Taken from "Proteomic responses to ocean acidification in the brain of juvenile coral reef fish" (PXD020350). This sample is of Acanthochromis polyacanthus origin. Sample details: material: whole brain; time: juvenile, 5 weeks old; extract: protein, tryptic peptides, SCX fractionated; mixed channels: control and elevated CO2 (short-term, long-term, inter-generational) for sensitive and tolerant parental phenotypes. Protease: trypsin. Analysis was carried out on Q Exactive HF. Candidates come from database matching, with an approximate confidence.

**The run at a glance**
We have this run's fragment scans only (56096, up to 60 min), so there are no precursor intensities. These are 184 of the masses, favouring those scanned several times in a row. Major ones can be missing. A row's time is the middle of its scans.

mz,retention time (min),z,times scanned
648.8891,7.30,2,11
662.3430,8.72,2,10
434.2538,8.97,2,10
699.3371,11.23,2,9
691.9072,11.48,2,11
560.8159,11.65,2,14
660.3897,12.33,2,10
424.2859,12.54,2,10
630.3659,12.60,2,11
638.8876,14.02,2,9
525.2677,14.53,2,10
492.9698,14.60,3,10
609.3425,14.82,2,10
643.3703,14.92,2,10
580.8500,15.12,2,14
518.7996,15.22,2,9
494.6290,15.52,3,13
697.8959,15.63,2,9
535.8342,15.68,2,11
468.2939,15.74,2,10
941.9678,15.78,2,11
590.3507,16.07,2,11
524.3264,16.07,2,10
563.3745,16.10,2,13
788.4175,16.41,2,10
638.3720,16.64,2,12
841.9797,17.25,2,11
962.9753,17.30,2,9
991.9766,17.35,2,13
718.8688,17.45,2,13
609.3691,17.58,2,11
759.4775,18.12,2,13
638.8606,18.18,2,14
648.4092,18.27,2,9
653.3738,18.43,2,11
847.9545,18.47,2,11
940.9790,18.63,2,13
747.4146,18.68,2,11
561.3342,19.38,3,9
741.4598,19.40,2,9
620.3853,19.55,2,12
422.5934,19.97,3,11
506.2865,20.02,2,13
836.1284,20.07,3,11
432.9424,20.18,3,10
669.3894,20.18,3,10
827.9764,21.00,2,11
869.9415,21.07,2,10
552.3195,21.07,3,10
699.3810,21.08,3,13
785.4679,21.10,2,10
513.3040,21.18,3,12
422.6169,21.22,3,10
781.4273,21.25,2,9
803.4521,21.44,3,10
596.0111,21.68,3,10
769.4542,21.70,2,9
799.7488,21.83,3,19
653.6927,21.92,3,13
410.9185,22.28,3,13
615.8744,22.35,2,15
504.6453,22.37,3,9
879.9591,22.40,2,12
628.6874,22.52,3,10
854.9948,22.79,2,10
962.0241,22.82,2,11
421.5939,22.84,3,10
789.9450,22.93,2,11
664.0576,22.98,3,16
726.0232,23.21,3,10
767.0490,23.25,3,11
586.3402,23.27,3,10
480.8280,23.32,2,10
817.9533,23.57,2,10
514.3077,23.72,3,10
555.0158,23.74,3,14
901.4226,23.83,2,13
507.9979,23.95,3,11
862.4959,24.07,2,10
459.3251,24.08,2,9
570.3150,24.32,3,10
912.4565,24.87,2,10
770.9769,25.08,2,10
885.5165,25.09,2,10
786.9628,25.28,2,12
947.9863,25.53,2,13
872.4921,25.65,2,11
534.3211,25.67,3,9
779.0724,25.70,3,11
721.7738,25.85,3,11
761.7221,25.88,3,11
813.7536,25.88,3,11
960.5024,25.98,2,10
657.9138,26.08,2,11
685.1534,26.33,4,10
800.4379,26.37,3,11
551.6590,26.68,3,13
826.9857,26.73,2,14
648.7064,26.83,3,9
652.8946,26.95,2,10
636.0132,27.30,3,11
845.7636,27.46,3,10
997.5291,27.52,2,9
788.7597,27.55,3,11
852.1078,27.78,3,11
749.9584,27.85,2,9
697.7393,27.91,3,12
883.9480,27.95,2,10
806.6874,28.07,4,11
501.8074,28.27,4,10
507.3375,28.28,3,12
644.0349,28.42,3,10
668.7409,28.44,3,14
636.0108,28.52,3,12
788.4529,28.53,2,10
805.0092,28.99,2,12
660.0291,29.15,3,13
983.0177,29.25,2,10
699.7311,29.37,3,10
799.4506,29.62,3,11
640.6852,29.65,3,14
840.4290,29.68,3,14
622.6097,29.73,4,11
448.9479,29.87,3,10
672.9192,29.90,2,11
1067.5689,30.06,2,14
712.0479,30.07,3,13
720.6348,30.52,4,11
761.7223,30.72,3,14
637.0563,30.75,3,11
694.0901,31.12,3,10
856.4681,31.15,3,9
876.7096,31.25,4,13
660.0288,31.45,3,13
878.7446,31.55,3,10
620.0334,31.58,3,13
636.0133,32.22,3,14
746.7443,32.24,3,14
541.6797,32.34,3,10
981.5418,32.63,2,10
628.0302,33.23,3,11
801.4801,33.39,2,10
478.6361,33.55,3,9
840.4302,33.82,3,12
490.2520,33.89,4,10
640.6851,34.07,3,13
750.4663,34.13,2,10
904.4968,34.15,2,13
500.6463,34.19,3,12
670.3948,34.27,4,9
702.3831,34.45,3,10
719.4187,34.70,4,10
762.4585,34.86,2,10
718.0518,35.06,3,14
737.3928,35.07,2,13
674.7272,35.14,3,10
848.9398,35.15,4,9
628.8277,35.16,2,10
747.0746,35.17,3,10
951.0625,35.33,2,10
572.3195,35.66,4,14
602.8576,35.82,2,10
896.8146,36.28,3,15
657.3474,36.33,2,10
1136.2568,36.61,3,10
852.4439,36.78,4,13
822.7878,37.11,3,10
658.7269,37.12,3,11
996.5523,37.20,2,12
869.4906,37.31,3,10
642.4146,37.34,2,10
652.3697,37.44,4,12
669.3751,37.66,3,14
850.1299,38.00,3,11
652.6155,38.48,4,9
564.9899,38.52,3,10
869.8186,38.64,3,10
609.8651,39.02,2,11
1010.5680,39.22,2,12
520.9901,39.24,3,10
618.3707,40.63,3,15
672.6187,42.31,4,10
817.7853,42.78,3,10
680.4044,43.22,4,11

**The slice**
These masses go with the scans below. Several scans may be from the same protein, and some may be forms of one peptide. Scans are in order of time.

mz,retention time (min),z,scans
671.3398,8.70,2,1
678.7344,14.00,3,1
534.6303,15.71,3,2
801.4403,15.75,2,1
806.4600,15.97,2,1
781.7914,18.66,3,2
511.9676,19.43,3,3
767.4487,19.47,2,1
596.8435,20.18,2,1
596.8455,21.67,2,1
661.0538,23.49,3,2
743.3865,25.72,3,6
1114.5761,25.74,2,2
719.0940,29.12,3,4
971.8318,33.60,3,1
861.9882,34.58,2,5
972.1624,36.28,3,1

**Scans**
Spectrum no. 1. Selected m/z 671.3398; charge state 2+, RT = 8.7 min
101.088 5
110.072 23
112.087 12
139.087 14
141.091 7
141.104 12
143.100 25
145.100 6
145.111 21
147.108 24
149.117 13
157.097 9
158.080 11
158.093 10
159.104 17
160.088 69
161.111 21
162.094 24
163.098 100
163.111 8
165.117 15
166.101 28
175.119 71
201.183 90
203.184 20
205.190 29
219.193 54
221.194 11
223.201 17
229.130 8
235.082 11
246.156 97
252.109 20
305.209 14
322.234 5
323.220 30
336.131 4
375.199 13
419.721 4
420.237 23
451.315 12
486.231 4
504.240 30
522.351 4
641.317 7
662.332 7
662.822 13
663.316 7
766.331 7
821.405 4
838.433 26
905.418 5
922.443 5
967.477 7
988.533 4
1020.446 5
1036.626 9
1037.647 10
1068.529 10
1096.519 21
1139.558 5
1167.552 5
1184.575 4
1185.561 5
Ions assigned:
175.119	y1 +R
246.156	y2 +A
375.199	y3 +E
504.240	y4 +E
766.331	y6 +FD
922.443	y7 +R
420.237	b1 +(itraq8)-D
838.433	b4 +RFD
419.721	b4 2+
967.477	b5 +E
1096.519	b6 +E
1167.552	b7 +A
158.093	y1-NH3
229.130	y2-NH3
486.231	y4-H2O
905.418	y7-NH3
821.405	b4-NH3
1068.529	a6
1139.558	a7
662.332	precursor-H2O 2+
662.822	precursor-NH3 2+
112.087	Imm-R-NH3
305.209	cleaved tag
Call: (itraq8)-DRFDEEAR (confident, 99%)

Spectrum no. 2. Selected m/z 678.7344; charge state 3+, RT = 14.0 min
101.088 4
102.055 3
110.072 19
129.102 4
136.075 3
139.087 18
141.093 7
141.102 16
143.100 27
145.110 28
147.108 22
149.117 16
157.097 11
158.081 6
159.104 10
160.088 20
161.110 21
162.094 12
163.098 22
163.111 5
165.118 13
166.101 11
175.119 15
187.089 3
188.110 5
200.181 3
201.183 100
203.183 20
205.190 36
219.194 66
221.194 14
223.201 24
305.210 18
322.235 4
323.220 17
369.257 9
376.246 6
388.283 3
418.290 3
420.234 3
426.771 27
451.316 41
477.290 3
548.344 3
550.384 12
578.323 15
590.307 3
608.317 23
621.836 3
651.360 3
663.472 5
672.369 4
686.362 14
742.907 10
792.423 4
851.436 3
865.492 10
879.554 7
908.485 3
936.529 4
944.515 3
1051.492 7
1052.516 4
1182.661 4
Ions assigned:
451.316	y1 +K(itraq8)
550.384	y2 +V
663.472	y3 +L
879.554	y5 +SE
1182.661	y8 +TSD
369.257	b1 2+ +(itraq8)-K(itraq8)
426.771	b2 2+ +D
477.290	b3 2+ +T
578.323	b5 2+ +SD
621.836	b6 2+ +S
686.362	b7 2+ +E
742.907	b8 2+ +L
102.055	Imm-E
305.210	cleaved tag
Call: (itraq8)-K(itraq8)DTSDSELVK(itraq8) (confident, 99%)

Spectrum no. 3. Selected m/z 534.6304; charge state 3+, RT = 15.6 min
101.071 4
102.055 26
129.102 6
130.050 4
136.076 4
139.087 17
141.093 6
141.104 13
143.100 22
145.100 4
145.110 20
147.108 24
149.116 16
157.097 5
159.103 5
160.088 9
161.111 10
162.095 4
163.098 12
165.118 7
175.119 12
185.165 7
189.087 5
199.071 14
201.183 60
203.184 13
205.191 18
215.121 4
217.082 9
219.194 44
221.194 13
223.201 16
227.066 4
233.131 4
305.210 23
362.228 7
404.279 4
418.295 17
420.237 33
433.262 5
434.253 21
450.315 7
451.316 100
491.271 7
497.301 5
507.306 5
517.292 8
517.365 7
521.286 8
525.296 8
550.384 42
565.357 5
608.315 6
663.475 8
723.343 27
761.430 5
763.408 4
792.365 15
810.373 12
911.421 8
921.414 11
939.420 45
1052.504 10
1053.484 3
Compared with scan 2, the neutral mass is about 432.31 Da lighter. Shared peaks include scan 2's y1, y2 and y3.
Ions assigned:
451.316	y1 +K(itraq8)
550.384	y2 +V
663.475	y3 +L
420.237	b1 +(itraq8)-D
521.286	b2 +T
608.315	b3 +S
723.343	b4 +D
810.373	b5 +S
939.420	b6 +E
1052.504	b7 +L
792.365	b5-H2O
921.414	b6-H2O
911.421	a6
102.055	Imm-E
305.210	cleaved tag
Call: (itraq8)-DTSDSELVK(itraq8) (confident, 99%)

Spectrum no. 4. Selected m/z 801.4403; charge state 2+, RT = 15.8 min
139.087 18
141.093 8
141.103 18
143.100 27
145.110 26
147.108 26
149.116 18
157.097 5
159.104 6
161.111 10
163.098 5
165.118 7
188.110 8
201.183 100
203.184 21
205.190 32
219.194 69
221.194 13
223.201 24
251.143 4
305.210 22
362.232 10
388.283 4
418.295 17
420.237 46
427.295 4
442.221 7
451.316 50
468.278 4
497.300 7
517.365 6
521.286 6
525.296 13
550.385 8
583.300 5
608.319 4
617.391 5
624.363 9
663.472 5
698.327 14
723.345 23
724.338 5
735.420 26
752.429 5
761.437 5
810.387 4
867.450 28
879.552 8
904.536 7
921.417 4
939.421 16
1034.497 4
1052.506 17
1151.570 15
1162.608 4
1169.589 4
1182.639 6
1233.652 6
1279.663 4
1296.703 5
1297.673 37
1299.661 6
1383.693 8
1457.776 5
Same neutral mass as scan 3, in a different charge state and at about the same time. Recurring here: scan 3's b3, b4, b5, b6, b7, y1, y2 and y3.
Ions assigned:
451.316	y1 +K(itraq8)
550.385	y2 +V
663.472	y3 +L
879.552	y5 +SE
1182.639	y8 +TSD
420.237	b1 +(itraq8)-D
521.286	b2 +T
608.319	b3 +S
723.345	b4 +D
810.387	b5 +S
939.421	b6 +E
1052.506	b7 +L
1151.570	b8 +V
921.417	b6-H2O
1034.497	b7-H2O
305.210	cleaved tag
Call: (itraq8)-DTSDSELVK(itraq8) (fairly confident, 90%)

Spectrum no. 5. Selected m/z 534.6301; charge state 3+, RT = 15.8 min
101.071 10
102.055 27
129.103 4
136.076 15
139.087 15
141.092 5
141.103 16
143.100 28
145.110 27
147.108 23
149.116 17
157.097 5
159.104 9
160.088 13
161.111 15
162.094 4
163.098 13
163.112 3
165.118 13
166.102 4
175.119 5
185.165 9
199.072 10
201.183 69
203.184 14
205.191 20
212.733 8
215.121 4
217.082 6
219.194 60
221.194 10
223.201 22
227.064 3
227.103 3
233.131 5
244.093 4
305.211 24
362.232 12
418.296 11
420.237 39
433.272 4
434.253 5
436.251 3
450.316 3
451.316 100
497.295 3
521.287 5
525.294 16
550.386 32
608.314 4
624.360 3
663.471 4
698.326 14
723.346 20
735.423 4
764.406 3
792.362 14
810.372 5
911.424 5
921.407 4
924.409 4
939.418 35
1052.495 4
Same precursor as scan 3 and at about the same time. Recurring here: that scan's b3, b4, b5, b6, b7, y1, y2 and y3.
Ions assigned:
451.316	y1 +K(itraq8)
550.386	y2 +V
663.471	y3 +L
420.237	b1 +(itraq8)-D
521.287	b2 +T
608.314	b3 +S
723.346	b4 +D
810.372	b5 +S
939.418	b6 +E
1052.495	b7 +L
792.362	b5-H2O
921.407	b6-H2O
911.424	a6
102.055	Imm-E
305.211	cleaved tag
Call: (itraq8)-DTSDSELVK(itraq8) (confident, 99%)

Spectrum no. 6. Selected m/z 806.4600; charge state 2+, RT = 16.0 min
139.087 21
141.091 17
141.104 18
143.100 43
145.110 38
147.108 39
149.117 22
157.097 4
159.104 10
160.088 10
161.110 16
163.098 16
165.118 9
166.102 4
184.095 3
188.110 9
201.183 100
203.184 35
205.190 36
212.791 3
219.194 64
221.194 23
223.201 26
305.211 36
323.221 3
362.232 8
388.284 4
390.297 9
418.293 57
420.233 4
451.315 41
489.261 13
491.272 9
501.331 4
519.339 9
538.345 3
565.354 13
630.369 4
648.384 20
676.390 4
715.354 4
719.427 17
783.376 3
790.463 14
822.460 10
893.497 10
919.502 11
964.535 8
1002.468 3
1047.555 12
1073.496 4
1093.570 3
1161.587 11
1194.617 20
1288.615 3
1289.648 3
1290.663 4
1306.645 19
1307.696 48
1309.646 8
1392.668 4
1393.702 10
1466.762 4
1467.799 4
Ions assigned:
451.315	y1 +K(itraq8)
565.354	y2 +N
822.460	y4 +EQ
893.497	y5 +A
964.535	y6 +A
1093.570	y7 +E
1194.617	y8 +T
418.293	b1 +(itraq8)-L
519.339	b2 +T
648.384	b3 +E
719.427	b4 +A
790.463	b5 +A
919.502	b6 +E
1047.555	b7 +Q
1161.587	b8 +N
676.390	y3-NH3
501.331	b2-H2O
630.369	b3-H2O
390.297	a1
305.211	cleaved tag
Call: (itraq8)-LTEAAEQNK(itraq8) (confident, 99%)

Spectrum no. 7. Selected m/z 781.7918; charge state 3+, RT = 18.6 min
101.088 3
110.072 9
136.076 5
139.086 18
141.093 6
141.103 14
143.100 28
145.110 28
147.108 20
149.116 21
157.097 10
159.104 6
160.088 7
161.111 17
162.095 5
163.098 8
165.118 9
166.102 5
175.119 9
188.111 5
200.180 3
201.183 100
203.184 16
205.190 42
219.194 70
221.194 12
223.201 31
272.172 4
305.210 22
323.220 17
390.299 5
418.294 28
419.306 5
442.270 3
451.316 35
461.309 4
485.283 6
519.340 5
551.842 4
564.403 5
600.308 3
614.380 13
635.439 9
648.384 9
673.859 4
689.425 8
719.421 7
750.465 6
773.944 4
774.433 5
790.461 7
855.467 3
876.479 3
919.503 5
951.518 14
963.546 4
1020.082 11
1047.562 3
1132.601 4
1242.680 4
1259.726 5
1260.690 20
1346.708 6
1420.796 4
Against scan 6, this peptide measures about 731.45 Da heavier. Recurring here: that scan's b1, b2, b3, b4, b5, b6, b7 and y1.
Ions assigned:
451.316	y1 +K(itraq8)
564.403	y2 +I
635.439	y3 +A
750.465	y4 +D
963.546	y12 2+
418.294	b1 +(itraq8)-L
519.340	b2 +T
648.384	b3 +E
719.421	b4 +A
790.461	b5 +A
919.503	b6 +E
1047.562	b7 +Q
390.299	a1
305.210	cleaved tag
Call: (itraq8)-LTEAAEQNK(itraq8)DAIK(itraq8) (confident, 99%)

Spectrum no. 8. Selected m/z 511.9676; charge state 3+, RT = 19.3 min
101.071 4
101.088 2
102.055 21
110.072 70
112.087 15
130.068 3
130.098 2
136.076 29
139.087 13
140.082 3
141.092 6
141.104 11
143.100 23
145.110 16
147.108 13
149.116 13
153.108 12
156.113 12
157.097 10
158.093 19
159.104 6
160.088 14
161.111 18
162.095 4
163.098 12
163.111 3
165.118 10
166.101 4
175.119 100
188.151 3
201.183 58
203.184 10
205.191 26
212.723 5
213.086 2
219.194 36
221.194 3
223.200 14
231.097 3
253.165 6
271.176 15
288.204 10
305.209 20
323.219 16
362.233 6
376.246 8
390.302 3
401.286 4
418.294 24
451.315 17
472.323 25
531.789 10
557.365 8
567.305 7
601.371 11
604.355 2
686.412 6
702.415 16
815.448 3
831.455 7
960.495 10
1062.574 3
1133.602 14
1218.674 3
Ions assigned:
175.119	y1 +R
288.204	y2 +I
401.286	y3 +I
472.323	y4 +A
601.371	y5 +E
702.415	y6 +T
831.455	y7 +E
960.495	y8 +E
418.294	b1 +(itraq8)-I
1062.574	b6
531.789	b6 2+
1133.602	b7 +A
567.305	b7 2+
158.093	y1-NH3
271.176	y2-NH3
557.365	b2-NH3
686.412	b3-NH3
815.448	b4-NH3
390.302	a1
102.055	Imm-E
112.087	Imm-R-NH3
305.209	cleaved tag
Call: (itraq8)-IREETEAIIR (confident, 99%)

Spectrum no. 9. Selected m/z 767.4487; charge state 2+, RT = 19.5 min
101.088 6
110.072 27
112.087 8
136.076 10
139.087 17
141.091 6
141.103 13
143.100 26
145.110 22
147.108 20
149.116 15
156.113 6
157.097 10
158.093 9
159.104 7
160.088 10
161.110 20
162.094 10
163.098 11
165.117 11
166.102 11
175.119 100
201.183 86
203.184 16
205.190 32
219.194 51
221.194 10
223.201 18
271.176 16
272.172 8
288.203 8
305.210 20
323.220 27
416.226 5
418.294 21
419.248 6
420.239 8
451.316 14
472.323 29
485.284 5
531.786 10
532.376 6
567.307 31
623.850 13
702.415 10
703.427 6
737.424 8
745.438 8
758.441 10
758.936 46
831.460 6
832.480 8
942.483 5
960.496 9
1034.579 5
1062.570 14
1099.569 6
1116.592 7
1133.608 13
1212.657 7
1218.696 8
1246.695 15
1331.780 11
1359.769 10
Same neutral mass as scan 8, in a different charge state and at about the same time. Shared peaks include scan 8's b7, b7 2+, y1, y2, y4, y6, y7 and y8.
Ions assigned:
175.119	y1 +R
288.203	y2 +I
472.323	y4 +AI
702.415	y6 +TE
831.460	y7 +E
416.226	y7 2+
960.496	y8 +E
1116.592	y9 +R
418.294	b1 +(itraq8)-I
703.427	b3 +RE
832.480	b4 +E
1062.570	b6 +TE
531.786	b6 2+
1133.608	b7 +A
567.307	b7 2+
1246.695	b8 +I
623.850	b8 2+
1359.769	b9 +I
158.093	y1-NH3
271.176	y2-NH3
942.483	y8-H2O
1099.569	y9-NH3
1034.579	a6
1218.696	a8
1331.780	a9
758.441	precursor-H2O 2+
758.936	precursor-NH3 2+
112.087	Imm-R-NH3
305.210	cleaved tag
Call: (itraq8)-IREETEAIIR (confident, 99%)

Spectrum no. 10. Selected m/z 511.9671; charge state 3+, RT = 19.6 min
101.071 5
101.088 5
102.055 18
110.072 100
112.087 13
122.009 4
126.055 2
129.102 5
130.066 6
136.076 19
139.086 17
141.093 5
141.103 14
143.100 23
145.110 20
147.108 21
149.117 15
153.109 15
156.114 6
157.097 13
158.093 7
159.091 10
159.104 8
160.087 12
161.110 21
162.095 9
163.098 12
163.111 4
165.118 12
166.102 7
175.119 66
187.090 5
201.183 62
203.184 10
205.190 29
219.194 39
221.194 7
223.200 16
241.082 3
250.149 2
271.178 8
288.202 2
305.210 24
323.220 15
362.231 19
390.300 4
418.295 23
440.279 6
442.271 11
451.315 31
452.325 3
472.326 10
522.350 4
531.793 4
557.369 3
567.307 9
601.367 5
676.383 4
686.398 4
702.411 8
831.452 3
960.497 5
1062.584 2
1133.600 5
The same precursor as scan 8 and at about the same time. The peaks in common include that scan's b7 2+, y1, y2, y4, y5, y6, y7 and y8.
Ions assigned:
175.119	y1 +R
288.202	y2 +I
472.326	y4 +AI
601.367	y5 +E
702.411	y6 +T
831.452	y7 +E
960.497	y8 +E
418.295	b1 +(itraq8)-I
1062.584	b6
531.793	b6 2+
1133.600	b7 +A
567.307	b7 2+
158.093	y1-NH3
271.178	y2-NH3
557.369	b2-NH3
390.300	a1
102.055	Imm-E
112.087	Imm-R-NH3
305.210	cleaved tag
Call: (itraq8)-IREETEAIIR (confident, 99%)

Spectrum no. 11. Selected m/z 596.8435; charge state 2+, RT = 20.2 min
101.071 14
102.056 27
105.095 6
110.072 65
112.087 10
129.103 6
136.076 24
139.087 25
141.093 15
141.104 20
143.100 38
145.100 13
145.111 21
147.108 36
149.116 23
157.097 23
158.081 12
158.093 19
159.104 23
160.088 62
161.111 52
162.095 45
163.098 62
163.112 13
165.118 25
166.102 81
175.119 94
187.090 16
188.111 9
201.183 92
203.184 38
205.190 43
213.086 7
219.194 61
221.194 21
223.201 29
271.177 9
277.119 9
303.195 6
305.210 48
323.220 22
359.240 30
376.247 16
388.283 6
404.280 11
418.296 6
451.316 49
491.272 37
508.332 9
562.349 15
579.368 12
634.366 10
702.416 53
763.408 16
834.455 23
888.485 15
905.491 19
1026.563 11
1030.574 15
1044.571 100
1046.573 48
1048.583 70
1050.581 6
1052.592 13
Ions assigned:
175.119	y1 +R
359.240	y3 +AL
702.416	y6 +ITE
376.247	b1 +(itraq8)-A
491.272	b2 +D
834.455	b5 +ITE
905.491	b6 +A
158.093	y1-NH3
271.177	y2-NH3
102.056	Imm-E
112.087	Imm-R-NH3
Call: (itraq8)-ADITEALR (confident, 99%)

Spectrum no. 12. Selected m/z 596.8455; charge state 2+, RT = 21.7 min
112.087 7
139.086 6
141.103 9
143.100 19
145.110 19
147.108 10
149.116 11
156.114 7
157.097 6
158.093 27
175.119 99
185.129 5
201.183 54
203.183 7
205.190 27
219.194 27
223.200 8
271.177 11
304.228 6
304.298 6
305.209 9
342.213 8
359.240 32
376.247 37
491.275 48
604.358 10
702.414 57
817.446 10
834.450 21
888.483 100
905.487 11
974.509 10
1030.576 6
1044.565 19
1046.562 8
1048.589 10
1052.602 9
The same precursor as scan 11. The peaks in common include scan 11's b1, b2, b5, b6, y1, y3 and y6.
Ions assigned:
175.119	y1 +R
359.240	y3 +AL
702.414	y6 +ITE
817.446	y7 +D
376.247	b1 +(itraq8)-A
491.275	b2 +D
604.358	b3 +I
834.450	b5 +TE
905.487	b6 +A
158.093	y1-NH3
271.177	y2-NH3
342.213	y3-NH3
185.129	internal AL
112.087	Imm-R-NH3
Call: (itraq8)-ADITEALR (confident, 99%)

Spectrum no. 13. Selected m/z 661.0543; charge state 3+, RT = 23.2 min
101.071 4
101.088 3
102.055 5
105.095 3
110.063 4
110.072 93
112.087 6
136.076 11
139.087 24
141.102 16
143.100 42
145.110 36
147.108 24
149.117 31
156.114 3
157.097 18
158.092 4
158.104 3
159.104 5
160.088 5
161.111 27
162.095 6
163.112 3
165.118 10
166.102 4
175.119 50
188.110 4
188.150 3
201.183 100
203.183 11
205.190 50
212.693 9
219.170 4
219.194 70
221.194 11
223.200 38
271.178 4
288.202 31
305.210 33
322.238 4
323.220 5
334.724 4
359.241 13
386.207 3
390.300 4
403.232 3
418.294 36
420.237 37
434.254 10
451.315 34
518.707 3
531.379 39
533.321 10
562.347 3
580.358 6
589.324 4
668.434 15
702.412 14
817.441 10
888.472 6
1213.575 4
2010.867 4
Compared with scan 12, this peptide measures about 788.46 Da heavier. Shared peaks include that scan's y1, y3, y6 and y7.
Ions assigned:
175.119	y1 +R
288.202	y2 +L
359.241	y3 +A
589.324	y5 +TE
702.412	y6 +I
817.441	y7 +D
888.472	y8 +A
420.237	b1 +(itraq8)-D
533.321	b2 +L
158.092	y1-NH3
271.178	y2-NH3
101.071	Imm-Q
102.055	Imm-E
112.087	Imm-R-NH3
305.210	cleaved tag
Call: (itraq8)-DLQK(itraq8)ADITEALR (confident, 99%)

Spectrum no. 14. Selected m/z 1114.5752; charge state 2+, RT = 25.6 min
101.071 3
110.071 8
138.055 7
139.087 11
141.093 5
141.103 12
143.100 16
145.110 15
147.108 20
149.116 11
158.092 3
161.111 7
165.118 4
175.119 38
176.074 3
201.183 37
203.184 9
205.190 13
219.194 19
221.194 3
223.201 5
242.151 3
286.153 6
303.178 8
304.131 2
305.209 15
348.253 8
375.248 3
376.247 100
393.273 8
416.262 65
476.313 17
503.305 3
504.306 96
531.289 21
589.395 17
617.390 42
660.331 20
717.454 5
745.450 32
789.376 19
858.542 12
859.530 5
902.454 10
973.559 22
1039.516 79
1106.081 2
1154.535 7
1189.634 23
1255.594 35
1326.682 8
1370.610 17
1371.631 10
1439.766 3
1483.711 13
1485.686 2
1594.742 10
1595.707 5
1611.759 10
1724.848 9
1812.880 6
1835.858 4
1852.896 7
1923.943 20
Ions assigned:
175.119	y1 +R
303.178	y2 +Q
416.262	y3 +I
531.289	y4 +D
660.331	y5 +E
789.376	y6 +E
902.454	y7 +I
1039.516	y8 +H
1154.535	y9 +D
1255.594	y10 +T
1370.610	y11 +D
1483.711	y12 +L
1611.759	y13 +Q
1724.848	y14 +I
1852.896	y15 +Q
376.247	b1 +(itraq8)-A
504.306	b2 +Q
617.390	b3 +I
745.450	b4 +Q
858.542	b5 +L
973.559	b6 +D
1189.634	b8 +TD
1326.682	b9 +H
1439.766	b10 +I
1812.880	b13 +EED
158.092	y1-NH3
286.153	y2-NH3
1594.742	y13-NH3
1835.858	y15-NH3
348.253	a1
476.313	a2
589.395	a3
717.454	a4
1106.081	precursor-NH3 2+
242.151	internal QI
101.071	Imm-Q
110.071	Imm-H
Call: (itraq8)-AQIQLDTDHIEEDIQR (confident, 99%)

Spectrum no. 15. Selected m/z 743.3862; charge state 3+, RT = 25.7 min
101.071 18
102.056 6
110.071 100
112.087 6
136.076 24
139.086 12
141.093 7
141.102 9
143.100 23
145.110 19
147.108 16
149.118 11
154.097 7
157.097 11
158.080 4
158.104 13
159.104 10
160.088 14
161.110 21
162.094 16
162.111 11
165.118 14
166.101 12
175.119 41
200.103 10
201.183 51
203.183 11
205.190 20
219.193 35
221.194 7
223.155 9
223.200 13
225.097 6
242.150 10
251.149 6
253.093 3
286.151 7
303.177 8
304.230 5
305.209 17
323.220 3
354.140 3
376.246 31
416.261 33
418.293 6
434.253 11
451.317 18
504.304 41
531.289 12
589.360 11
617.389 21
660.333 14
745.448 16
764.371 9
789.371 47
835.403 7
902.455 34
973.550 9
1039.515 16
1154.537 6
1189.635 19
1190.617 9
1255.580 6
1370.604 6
The same neutral mass as scan 14, at another charge and at about the same time. Shared peaks include that scan's y4, y5, y6, y7, y8, y9, y10 and y11.
Ions assigned:
175.119	y1 +R
303.177	y2 +Q
416.261	y3 +I
531.289	y4 +D
660.333	y5 +E
789.371	y6 +E
902.455	y7 +I
1039.515	y8 +H
1154.537	y9 +D
1255.580	y10 +T
1370.604	y11 +D
376.246	b1 +(itraq8)-A
504.304	b2 +Q
617.389	b3 +I
745.448	b4 +Q
973.550	b6 +LD
1189.635	b8 +TD
286.151	y2-NH3
223.155	internal HI-CO
225.097	internal DH-CO
242.150	internal QI
251.149	internal HI
253.093	internal DH
354.140	internal TDH
101.071	Imm-Q
102.056	Imm-E
110.071	Imm-H
112.087	Imm-R-NH3
305.209	cleaved tag
Call: (itraq8)-AQIQLDTDHIEEDIQR (confident, 99%)

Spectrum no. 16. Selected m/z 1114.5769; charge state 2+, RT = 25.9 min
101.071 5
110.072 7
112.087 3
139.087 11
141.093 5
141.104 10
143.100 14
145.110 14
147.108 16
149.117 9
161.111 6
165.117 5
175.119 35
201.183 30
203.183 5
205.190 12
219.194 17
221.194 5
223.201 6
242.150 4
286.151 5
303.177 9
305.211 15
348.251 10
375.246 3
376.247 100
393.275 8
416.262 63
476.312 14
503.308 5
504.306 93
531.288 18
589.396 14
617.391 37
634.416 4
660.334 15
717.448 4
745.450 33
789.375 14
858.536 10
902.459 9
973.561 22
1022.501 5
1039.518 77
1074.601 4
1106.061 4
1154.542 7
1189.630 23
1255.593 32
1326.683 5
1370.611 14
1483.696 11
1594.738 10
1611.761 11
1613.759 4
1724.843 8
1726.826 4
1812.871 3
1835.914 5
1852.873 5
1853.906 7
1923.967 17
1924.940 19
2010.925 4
The same neutral mass as scan 15, in a different charge state and at about the same time. Recurring here: that scan's y4, y5, y6, y7, y8, y9, y10 and y11.
Ions assigned:
175.119	y1 +R
303.177	y2 +Q
416.262	y3 +I
531.288	y4 +D
660.334	y5 +E
789.375	y6 +E
902.459	y7 +I
1039.518	y8 +H
1154.542	y9 +D
1255.593	y10 +T
1370.611	y11 +D
1483.696	y12 +L
1611.761	y13 +Q
1724.843	y14 +I
1852.873	y15 +Q
376.247	b1 +(itraq8)-A
504.306	b2 +Q
617.391	b3 +I
745.450	b4 +Q
858.536	b5 +L
973.561	b6 +D
1074.601	b7 +T
1189.630	b8 +D
1326.683	b9 +H
1812.871	b13
286.151	y2-NH3
1022.501	y8-NH3
1594.738	y13-NH3
348.251	a1
476.312	a2
589.396	a3
1106.061	precursor-NH3 2+
242.150	internal QI
101.071	Imm-Q
110.072	Imm-H
112.087	Imm-R-NH3
305.211	cleaved tag
Call: (itraq8)-AQIQLDTDHIEEDIQR (confident, 99%)

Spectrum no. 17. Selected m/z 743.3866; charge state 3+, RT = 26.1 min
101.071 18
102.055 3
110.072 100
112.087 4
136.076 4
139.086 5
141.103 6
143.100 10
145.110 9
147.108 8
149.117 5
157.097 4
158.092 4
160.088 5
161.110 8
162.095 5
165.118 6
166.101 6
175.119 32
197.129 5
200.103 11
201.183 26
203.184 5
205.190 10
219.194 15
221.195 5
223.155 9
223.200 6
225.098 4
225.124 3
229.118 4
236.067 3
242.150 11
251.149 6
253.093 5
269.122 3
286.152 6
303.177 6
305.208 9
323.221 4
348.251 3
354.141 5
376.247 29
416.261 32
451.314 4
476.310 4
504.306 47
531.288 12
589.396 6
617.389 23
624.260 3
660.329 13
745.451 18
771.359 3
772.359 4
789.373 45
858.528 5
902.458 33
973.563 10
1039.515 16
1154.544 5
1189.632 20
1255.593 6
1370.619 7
Same precursor as scan 15 and at about the same time. Recurring here: scan 15's y4, y5, y6, y7, y8, y9, y10 and y11.
Ions assigned:
175.119	y1 +R
303.177	y2 +Q
416.261	y3 +I
531.288	y4 +D
660.329	y5 +E
789.373	y6 +E
902.458	y7 +I
1039.515	y8 +H
1154.544	y9 +D
1255.593	y10 +T
1370.619	y11 +D
376.247	b1 +(itraq8)-A
504.306	b2 +Q
617.389	b3 +I
745.451	b4 +Q
858.528	b5 +L
973.563	b6 +D
1189.632	b8 +TD
158.092	y1-NH3
286.152	y2-NH3
771.359	y6-H2O
348.251	a1
476.310	a2
589.396	a3
223.155	internal HI-CO
225.098	internal DH-CO
229.118	internal LD
242.150	internal QI
251.149	internal HI
253.093	internal DH
354.141	internal TDH
101.071	Imm-Q
102.055	Imm-E
110.072	Imm-H
112.087	Imm-R-NH3
Call: (itraq8)-AQIQLDTDHIEEDIQR (confident, 99%)

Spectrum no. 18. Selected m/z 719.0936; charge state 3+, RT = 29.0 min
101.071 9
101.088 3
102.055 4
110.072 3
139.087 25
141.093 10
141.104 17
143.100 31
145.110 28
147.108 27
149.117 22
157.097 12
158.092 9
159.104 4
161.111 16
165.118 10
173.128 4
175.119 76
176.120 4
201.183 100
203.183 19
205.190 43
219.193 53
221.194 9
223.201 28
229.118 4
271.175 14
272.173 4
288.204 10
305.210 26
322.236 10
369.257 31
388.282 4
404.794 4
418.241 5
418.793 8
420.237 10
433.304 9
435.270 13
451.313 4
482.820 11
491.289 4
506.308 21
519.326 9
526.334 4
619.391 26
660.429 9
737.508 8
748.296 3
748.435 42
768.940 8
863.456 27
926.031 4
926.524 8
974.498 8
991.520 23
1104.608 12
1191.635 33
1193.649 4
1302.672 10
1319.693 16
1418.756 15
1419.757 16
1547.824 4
Ions assigned:
175.119	y1 +R
288.204	y2 +I
435.270	y3 +F
506.308	y4 +A
619.391	y5 +I
748.435	y6 +E
863.456	y7 +D
991.520	y8 +Q
1104.608	y9 +L
1191.635	y10 +S
1319.693	y11 +Q
1418.756	y12 +V
737.508	b1 +(itraq8)-K(itraq8)
369.257	b1 2+
418.793	b2 2+ +V
482.820	b3 2+ +Q
526.334	b4 2+ +S
768.940	b8 2+
158.092	y1-NH3
271.175	y2-NH3
418.241	y3-NH3
974.498	y8-NH3
1302.672	y11-NH3
926.031	b11-NH3 2+
101.071	Imm-Q
102.055	Imm-E
305.210	cleaved tag
1419.757	y12 isotope
Call: (itraq8)-K(itraq8)VQSLQDEIAFIR (confident, 99%)

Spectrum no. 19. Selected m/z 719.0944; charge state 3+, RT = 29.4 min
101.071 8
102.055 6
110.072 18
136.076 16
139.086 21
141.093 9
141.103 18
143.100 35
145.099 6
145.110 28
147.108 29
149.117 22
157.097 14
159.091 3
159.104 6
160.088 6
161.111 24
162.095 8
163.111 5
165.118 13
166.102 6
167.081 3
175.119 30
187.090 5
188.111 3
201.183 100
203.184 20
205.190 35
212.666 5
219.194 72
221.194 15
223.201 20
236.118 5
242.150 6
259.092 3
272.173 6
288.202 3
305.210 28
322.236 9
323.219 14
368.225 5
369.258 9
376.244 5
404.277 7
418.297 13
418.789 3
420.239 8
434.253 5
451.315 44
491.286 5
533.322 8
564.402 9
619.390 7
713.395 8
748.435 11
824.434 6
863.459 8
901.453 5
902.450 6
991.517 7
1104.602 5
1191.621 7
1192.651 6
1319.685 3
Same precursor as scan 18 and at about the same time. Shared peaks include that scan's y2, y5, y6, y7, y8, y9, y10 and y11.
Ions assigned:
175.119	y1 +R
288.202	y2 +I
619.390	y5 +IAF
748.435	y6 +E
863.459	y7 +D
991.517	y8 +Q
1104.602	y9 +L
1191.621	y10 +S
1319.685	y11 +Q
369.258	b1 2+ +(itraq8)-K(itraq8)
418.789	b2 2+ +V
101.071	Imm-Q
102.055	Imm-E
305.210	cleaved tag
Call: (itraq8)-K(itraq8)VQSLQDEIAFIR (fairly confident, 90%)

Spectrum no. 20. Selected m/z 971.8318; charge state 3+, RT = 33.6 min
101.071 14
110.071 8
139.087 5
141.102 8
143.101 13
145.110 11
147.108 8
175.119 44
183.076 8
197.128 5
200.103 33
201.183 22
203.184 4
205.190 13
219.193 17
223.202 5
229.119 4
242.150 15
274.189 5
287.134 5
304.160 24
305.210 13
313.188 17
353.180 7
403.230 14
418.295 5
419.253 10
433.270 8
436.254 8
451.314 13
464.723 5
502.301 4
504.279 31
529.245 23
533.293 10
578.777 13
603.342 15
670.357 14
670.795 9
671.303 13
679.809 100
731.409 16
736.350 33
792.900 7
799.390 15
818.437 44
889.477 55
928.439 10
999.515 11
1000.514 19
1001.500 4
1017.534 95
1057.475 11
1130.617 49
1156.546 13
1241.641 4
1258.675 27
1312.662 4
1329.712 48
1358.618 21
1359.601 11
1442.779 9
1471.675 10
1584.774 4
Ions assigned:
175.119	y1 +R
304.160	y2 +E
403.230	y3 +V
504.279	y4 +T
603.342	y5 +V
731.409	y6 +Q
818.437	y7 +S
889.477	y8 +A
1017.534	y9 +Q
1130.617	y10 +I
1258.675	y11 +Q
1329.712	y12 +A
1442.779	y13 +I
419.253	b1 +(itraq8)-N
533.293	b2 +N
670.357	b3 +H
799.390	b4 +E
928.439	b5 +E
464.723	b5 2+
1057.475	b6 +E
529.245	b6 2+
1156.546	b7 +V
578.777	b7 2+
1358.618	b9 +SD
679.809	b9 2+
1471.675	b10 +L
736.350	b10 2+
1584.774	b11 +I
792.900	b11 2+
287.134	y2-NH3
999.515	y9-H2O
1000.514	y9-NH3
1241.641	y11-NH3
1312.662	y12-NH3
670.795	b9-H2O 2+
671.303	b9-NH3 2+
200.103	internal AQ
229.119	internal EV
242.150	internal QI
313.188	internal IAQ
101.071	Imm-Q
110.071	Imm-H
305.210	cleaved tag
Call: (itraq8)-NNHEEEVSDLIAQIQASQVTVER (confident, 99%)

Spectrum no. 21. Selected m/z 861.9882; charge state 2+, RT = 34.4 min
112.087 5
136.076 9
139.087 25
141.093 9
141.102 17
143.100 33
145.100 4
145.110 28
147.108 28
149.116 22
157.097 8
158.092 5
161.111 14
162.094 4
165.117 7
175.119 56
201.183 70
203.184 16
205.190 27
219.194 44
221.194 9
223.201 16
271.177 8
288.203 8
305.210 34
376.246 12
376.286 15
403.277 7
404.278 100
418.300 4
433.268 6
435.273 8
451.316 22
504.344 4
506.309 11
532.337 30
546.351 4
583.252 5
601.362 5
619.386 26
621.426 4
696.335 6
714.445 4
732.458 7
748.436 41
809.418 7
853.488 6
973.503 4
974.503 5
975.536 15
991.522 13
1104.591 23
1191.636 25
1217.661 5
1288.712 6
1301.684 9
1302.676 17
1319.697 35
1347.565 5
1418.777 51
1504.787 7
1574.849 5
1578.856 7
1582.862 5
Relative to scan 18, this peptide measures about 432.30 Da lighter. Shared peaks include scan 18's y2, y3, y4, y5, y6, y8, y10 and y11.
Ions assigned:
175.119	y1 +R
288.203	y2 +I
435.273	y3 +F
506.309	y4 +A
619.386	y5 +I
748.436	y6 +E
991.522	y8 +QD
1191.636	y10 +SL
1319.697	y11 +Q
404.278	b1 +(itraq8)-V
532.337	b2 +Q
732.458	b4 +SL
975.536	b6 +QD
1104.591	b7 +E
1217.661	b8 +I
1288.712	b9 +A
158.092	y1-NH3
271.177	y2-NH3
973.503	y8-H2O
974.503	y8-NH3
1301.684	y11-H2O
1302.676	y11-NH3
601.362	b3-H2O
714.445	b4-H2O
376.286	a1
504.344	a2
853.488	precursor-NH3 2+
112.087	Imm-R-NH3
Call: (itraq8)-VQSLQDEIAFIR (confident, 99%)

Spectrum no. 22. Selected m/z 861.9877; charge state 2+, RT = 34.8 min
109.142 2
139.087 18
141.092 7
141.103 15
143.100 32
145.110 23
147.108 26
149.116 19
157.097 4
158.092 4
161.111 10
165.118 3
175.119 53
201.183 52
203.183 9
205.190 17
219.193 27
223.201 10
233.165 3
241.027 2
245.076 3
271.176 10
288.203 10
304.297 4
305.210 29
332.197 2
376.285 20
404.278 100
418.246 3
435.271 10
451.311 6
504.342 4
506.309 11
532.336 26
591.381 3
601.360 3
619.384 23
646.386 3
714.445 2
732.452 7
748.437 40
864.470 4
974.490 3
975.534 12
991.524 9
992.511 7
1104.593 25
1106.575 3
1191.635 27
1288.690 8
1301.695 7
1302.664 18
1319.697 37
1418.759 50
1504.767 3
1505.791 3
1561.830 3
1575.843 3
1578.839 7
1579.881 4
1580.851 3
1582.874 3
The same precursor as scan 21 and at about the same time. Shared peaks include scan 21's y2, y3, y4, y5, y6, y8, y10 and y11.
Ions assigned:
175.119	y1 +R
288.203	y2 +I
435.271	y3 +F
506.309	y4 +A
619.384	y5 +I
748.437	y6 +E
991.524	y8 +QD
1191.635	y10 +SL
1319.697	y11 +Q
404.278	b1 +(itraq8)-V
532.336	b2 +Q
732.452	b4 +SL
975.534	b6 +QD
1104.593	b7 +E
1288.690	b9 +IA
158.092	y1-NH3
271.176	y2-NH3
418.246	y3-NH3
974.490	y8-NH3
1301.695	y11-H2O
1302.664	y11-NH3
601.360	b3-H2O
714.445	b4-H2O
1418.759	b10-NH3
376.285	a1
504.342	a2
591.381	a3
245.076	internal DE
332.197	internal IAF
305.210	cleaved tag
Call: (itraq8)-VQSLQDEIAFIR (confident, 99%)

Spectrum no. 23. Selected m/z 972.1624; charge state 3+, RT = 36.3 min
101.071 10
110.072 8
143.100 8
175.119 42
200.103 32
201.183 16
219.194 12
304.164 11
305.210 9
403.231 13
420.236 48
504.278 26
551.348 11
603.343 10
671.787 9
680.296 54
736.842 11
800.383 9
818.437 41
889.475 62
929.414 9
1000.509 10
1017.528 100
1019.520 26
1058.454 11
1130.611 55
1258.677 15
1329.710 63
Compared with scan 20, this peptide measures about 0.99 Da heavier. Shared peaks include that scan's y4, y5, y7, y8, y9, y10, y11 and y12. Shifted by that mass, divided by the ion's charge: scan 20's b1 to 420.236, b4 to 800.383, b5 to 929.414, b6 to 1058.454, b9 2+ to 680.296.
Ions assigned:
175.119	y1 +R
304.164	y2 +E
403.231	y3 +V
504.278	y4 +T
603.343	y5 +V
818.437	y7 +SQ
889.475	y8 +A
1017.528	y9 +Q
1130.611	y10 +I
1258.677	y11 +Q
1329.710	y12 +A
420.236	b1 +(itraq8)-N(deam)
800.383	b4 +NHE
929.414	b5 +E
1058.454	b6 +E
680.296	b9 2+ +VSD
736.842	b10 2+ +L
1000.509	y9-NH3
671.787	b9-NH3 2+
200.103	internal AQ
101.071	Imm-Q
110.072	Imm-H
305.210	cleaved tag
Call: (itraq8)-N(deam)NHEEEVSDLIAQIQASQVTVER (confident, 98%)

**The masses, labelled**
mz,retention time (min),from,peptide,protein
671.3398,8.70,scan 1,(itraq8)-DRFDEEAR,Neurofilament medium chain a (A0A3Q1HS12)
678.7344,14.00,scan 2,(itraq8)-K(itraq8)DTSDSELVK(itraq8),Neurofilament medium chain a (A0A3Q1HS12)
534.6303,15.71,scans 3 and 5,(itraq8)-DTSDSELVK(itraq8),Neurofilament medium chain a (A0A3Q1HS12)
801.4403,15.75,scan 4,(itraq8)-DTSDSELVK(itraq8),Neurofilament medium chain a (A0A3Q1HS12)
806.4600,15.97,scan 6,(itraq8)-LTEAAEQNK(itraq8),Neurofilament medium chain a (A0A3Q1HS12)
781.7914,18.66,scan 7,(itraq8)-LTEAAEQNK(itraq8)DAIK(itraq8),Neurofilament medium chain a (A0A3Q1HS12)
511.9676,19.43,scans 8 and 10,(itraq8)-IREETEAIIR,Neurofilament medium chain a (A0A3Q1HS12)
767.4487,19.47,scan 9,(itraq8)-IREETEAIIR,Neurofilament medium chain a (A0A3Q1HS12)
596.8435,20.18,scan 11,(itraq8)-ADITEALR,Neurofilament medium chain a (A0A3Q1HS12)
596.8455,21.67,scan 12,(itraq8)-ADITEALR,Neurofilament medium chain a (A0A3Q1HS12)
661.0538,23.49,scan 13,(itraq8)-DLQK(itraq8)ADITEALR,Neurofilament medium chain a (A0A3Q1HS12)
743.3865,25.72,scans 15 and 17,(itraq8)-AQIQLDTDHIEEDIQR,Neurofilament medium chain a (A0A3Q1HS12)
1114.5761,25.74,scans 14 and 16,(itraq8)-AQIQLDTDHIEEDIQR,Neurofilament medium chain a (A0A3Q1HS12)
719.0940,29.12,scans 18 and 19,(itraq8)-K(itraq8)VQSLQDEIAFIR,Neurofilament medium chain a (A0A3Q1HS12)
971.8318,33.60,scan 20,(itraq8)-NNHEEEVSDLIAQIQASQVTVER,Neurofilament medium chain a (A0A3Q1HS12)
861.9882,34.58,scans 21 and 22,(itraq8)-VQSLQDEIAFIR,Neurofilament medium chain a (A0A3Q1HS12)
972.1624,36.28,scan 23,(itraq8)-N(deam)NHEEEVSDLIAQIQASQVTVER,Neurofilament medium chain a (A0A3Q1HS12)

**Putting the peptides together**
- Scans 1, 2, 3, 4, 5, 6, 7, 8, 9, 10, 11, 12, 13, 14, 15, 16, 17, 18, 19, 20, 21, 22 and 23: 12 peptides of Neurofilament medium chain a (A0A3Q1HS12). These scans cover residues 162-177, 180-197, 201-210, 216-251, 253-264 and 292-304 of its 908 residues.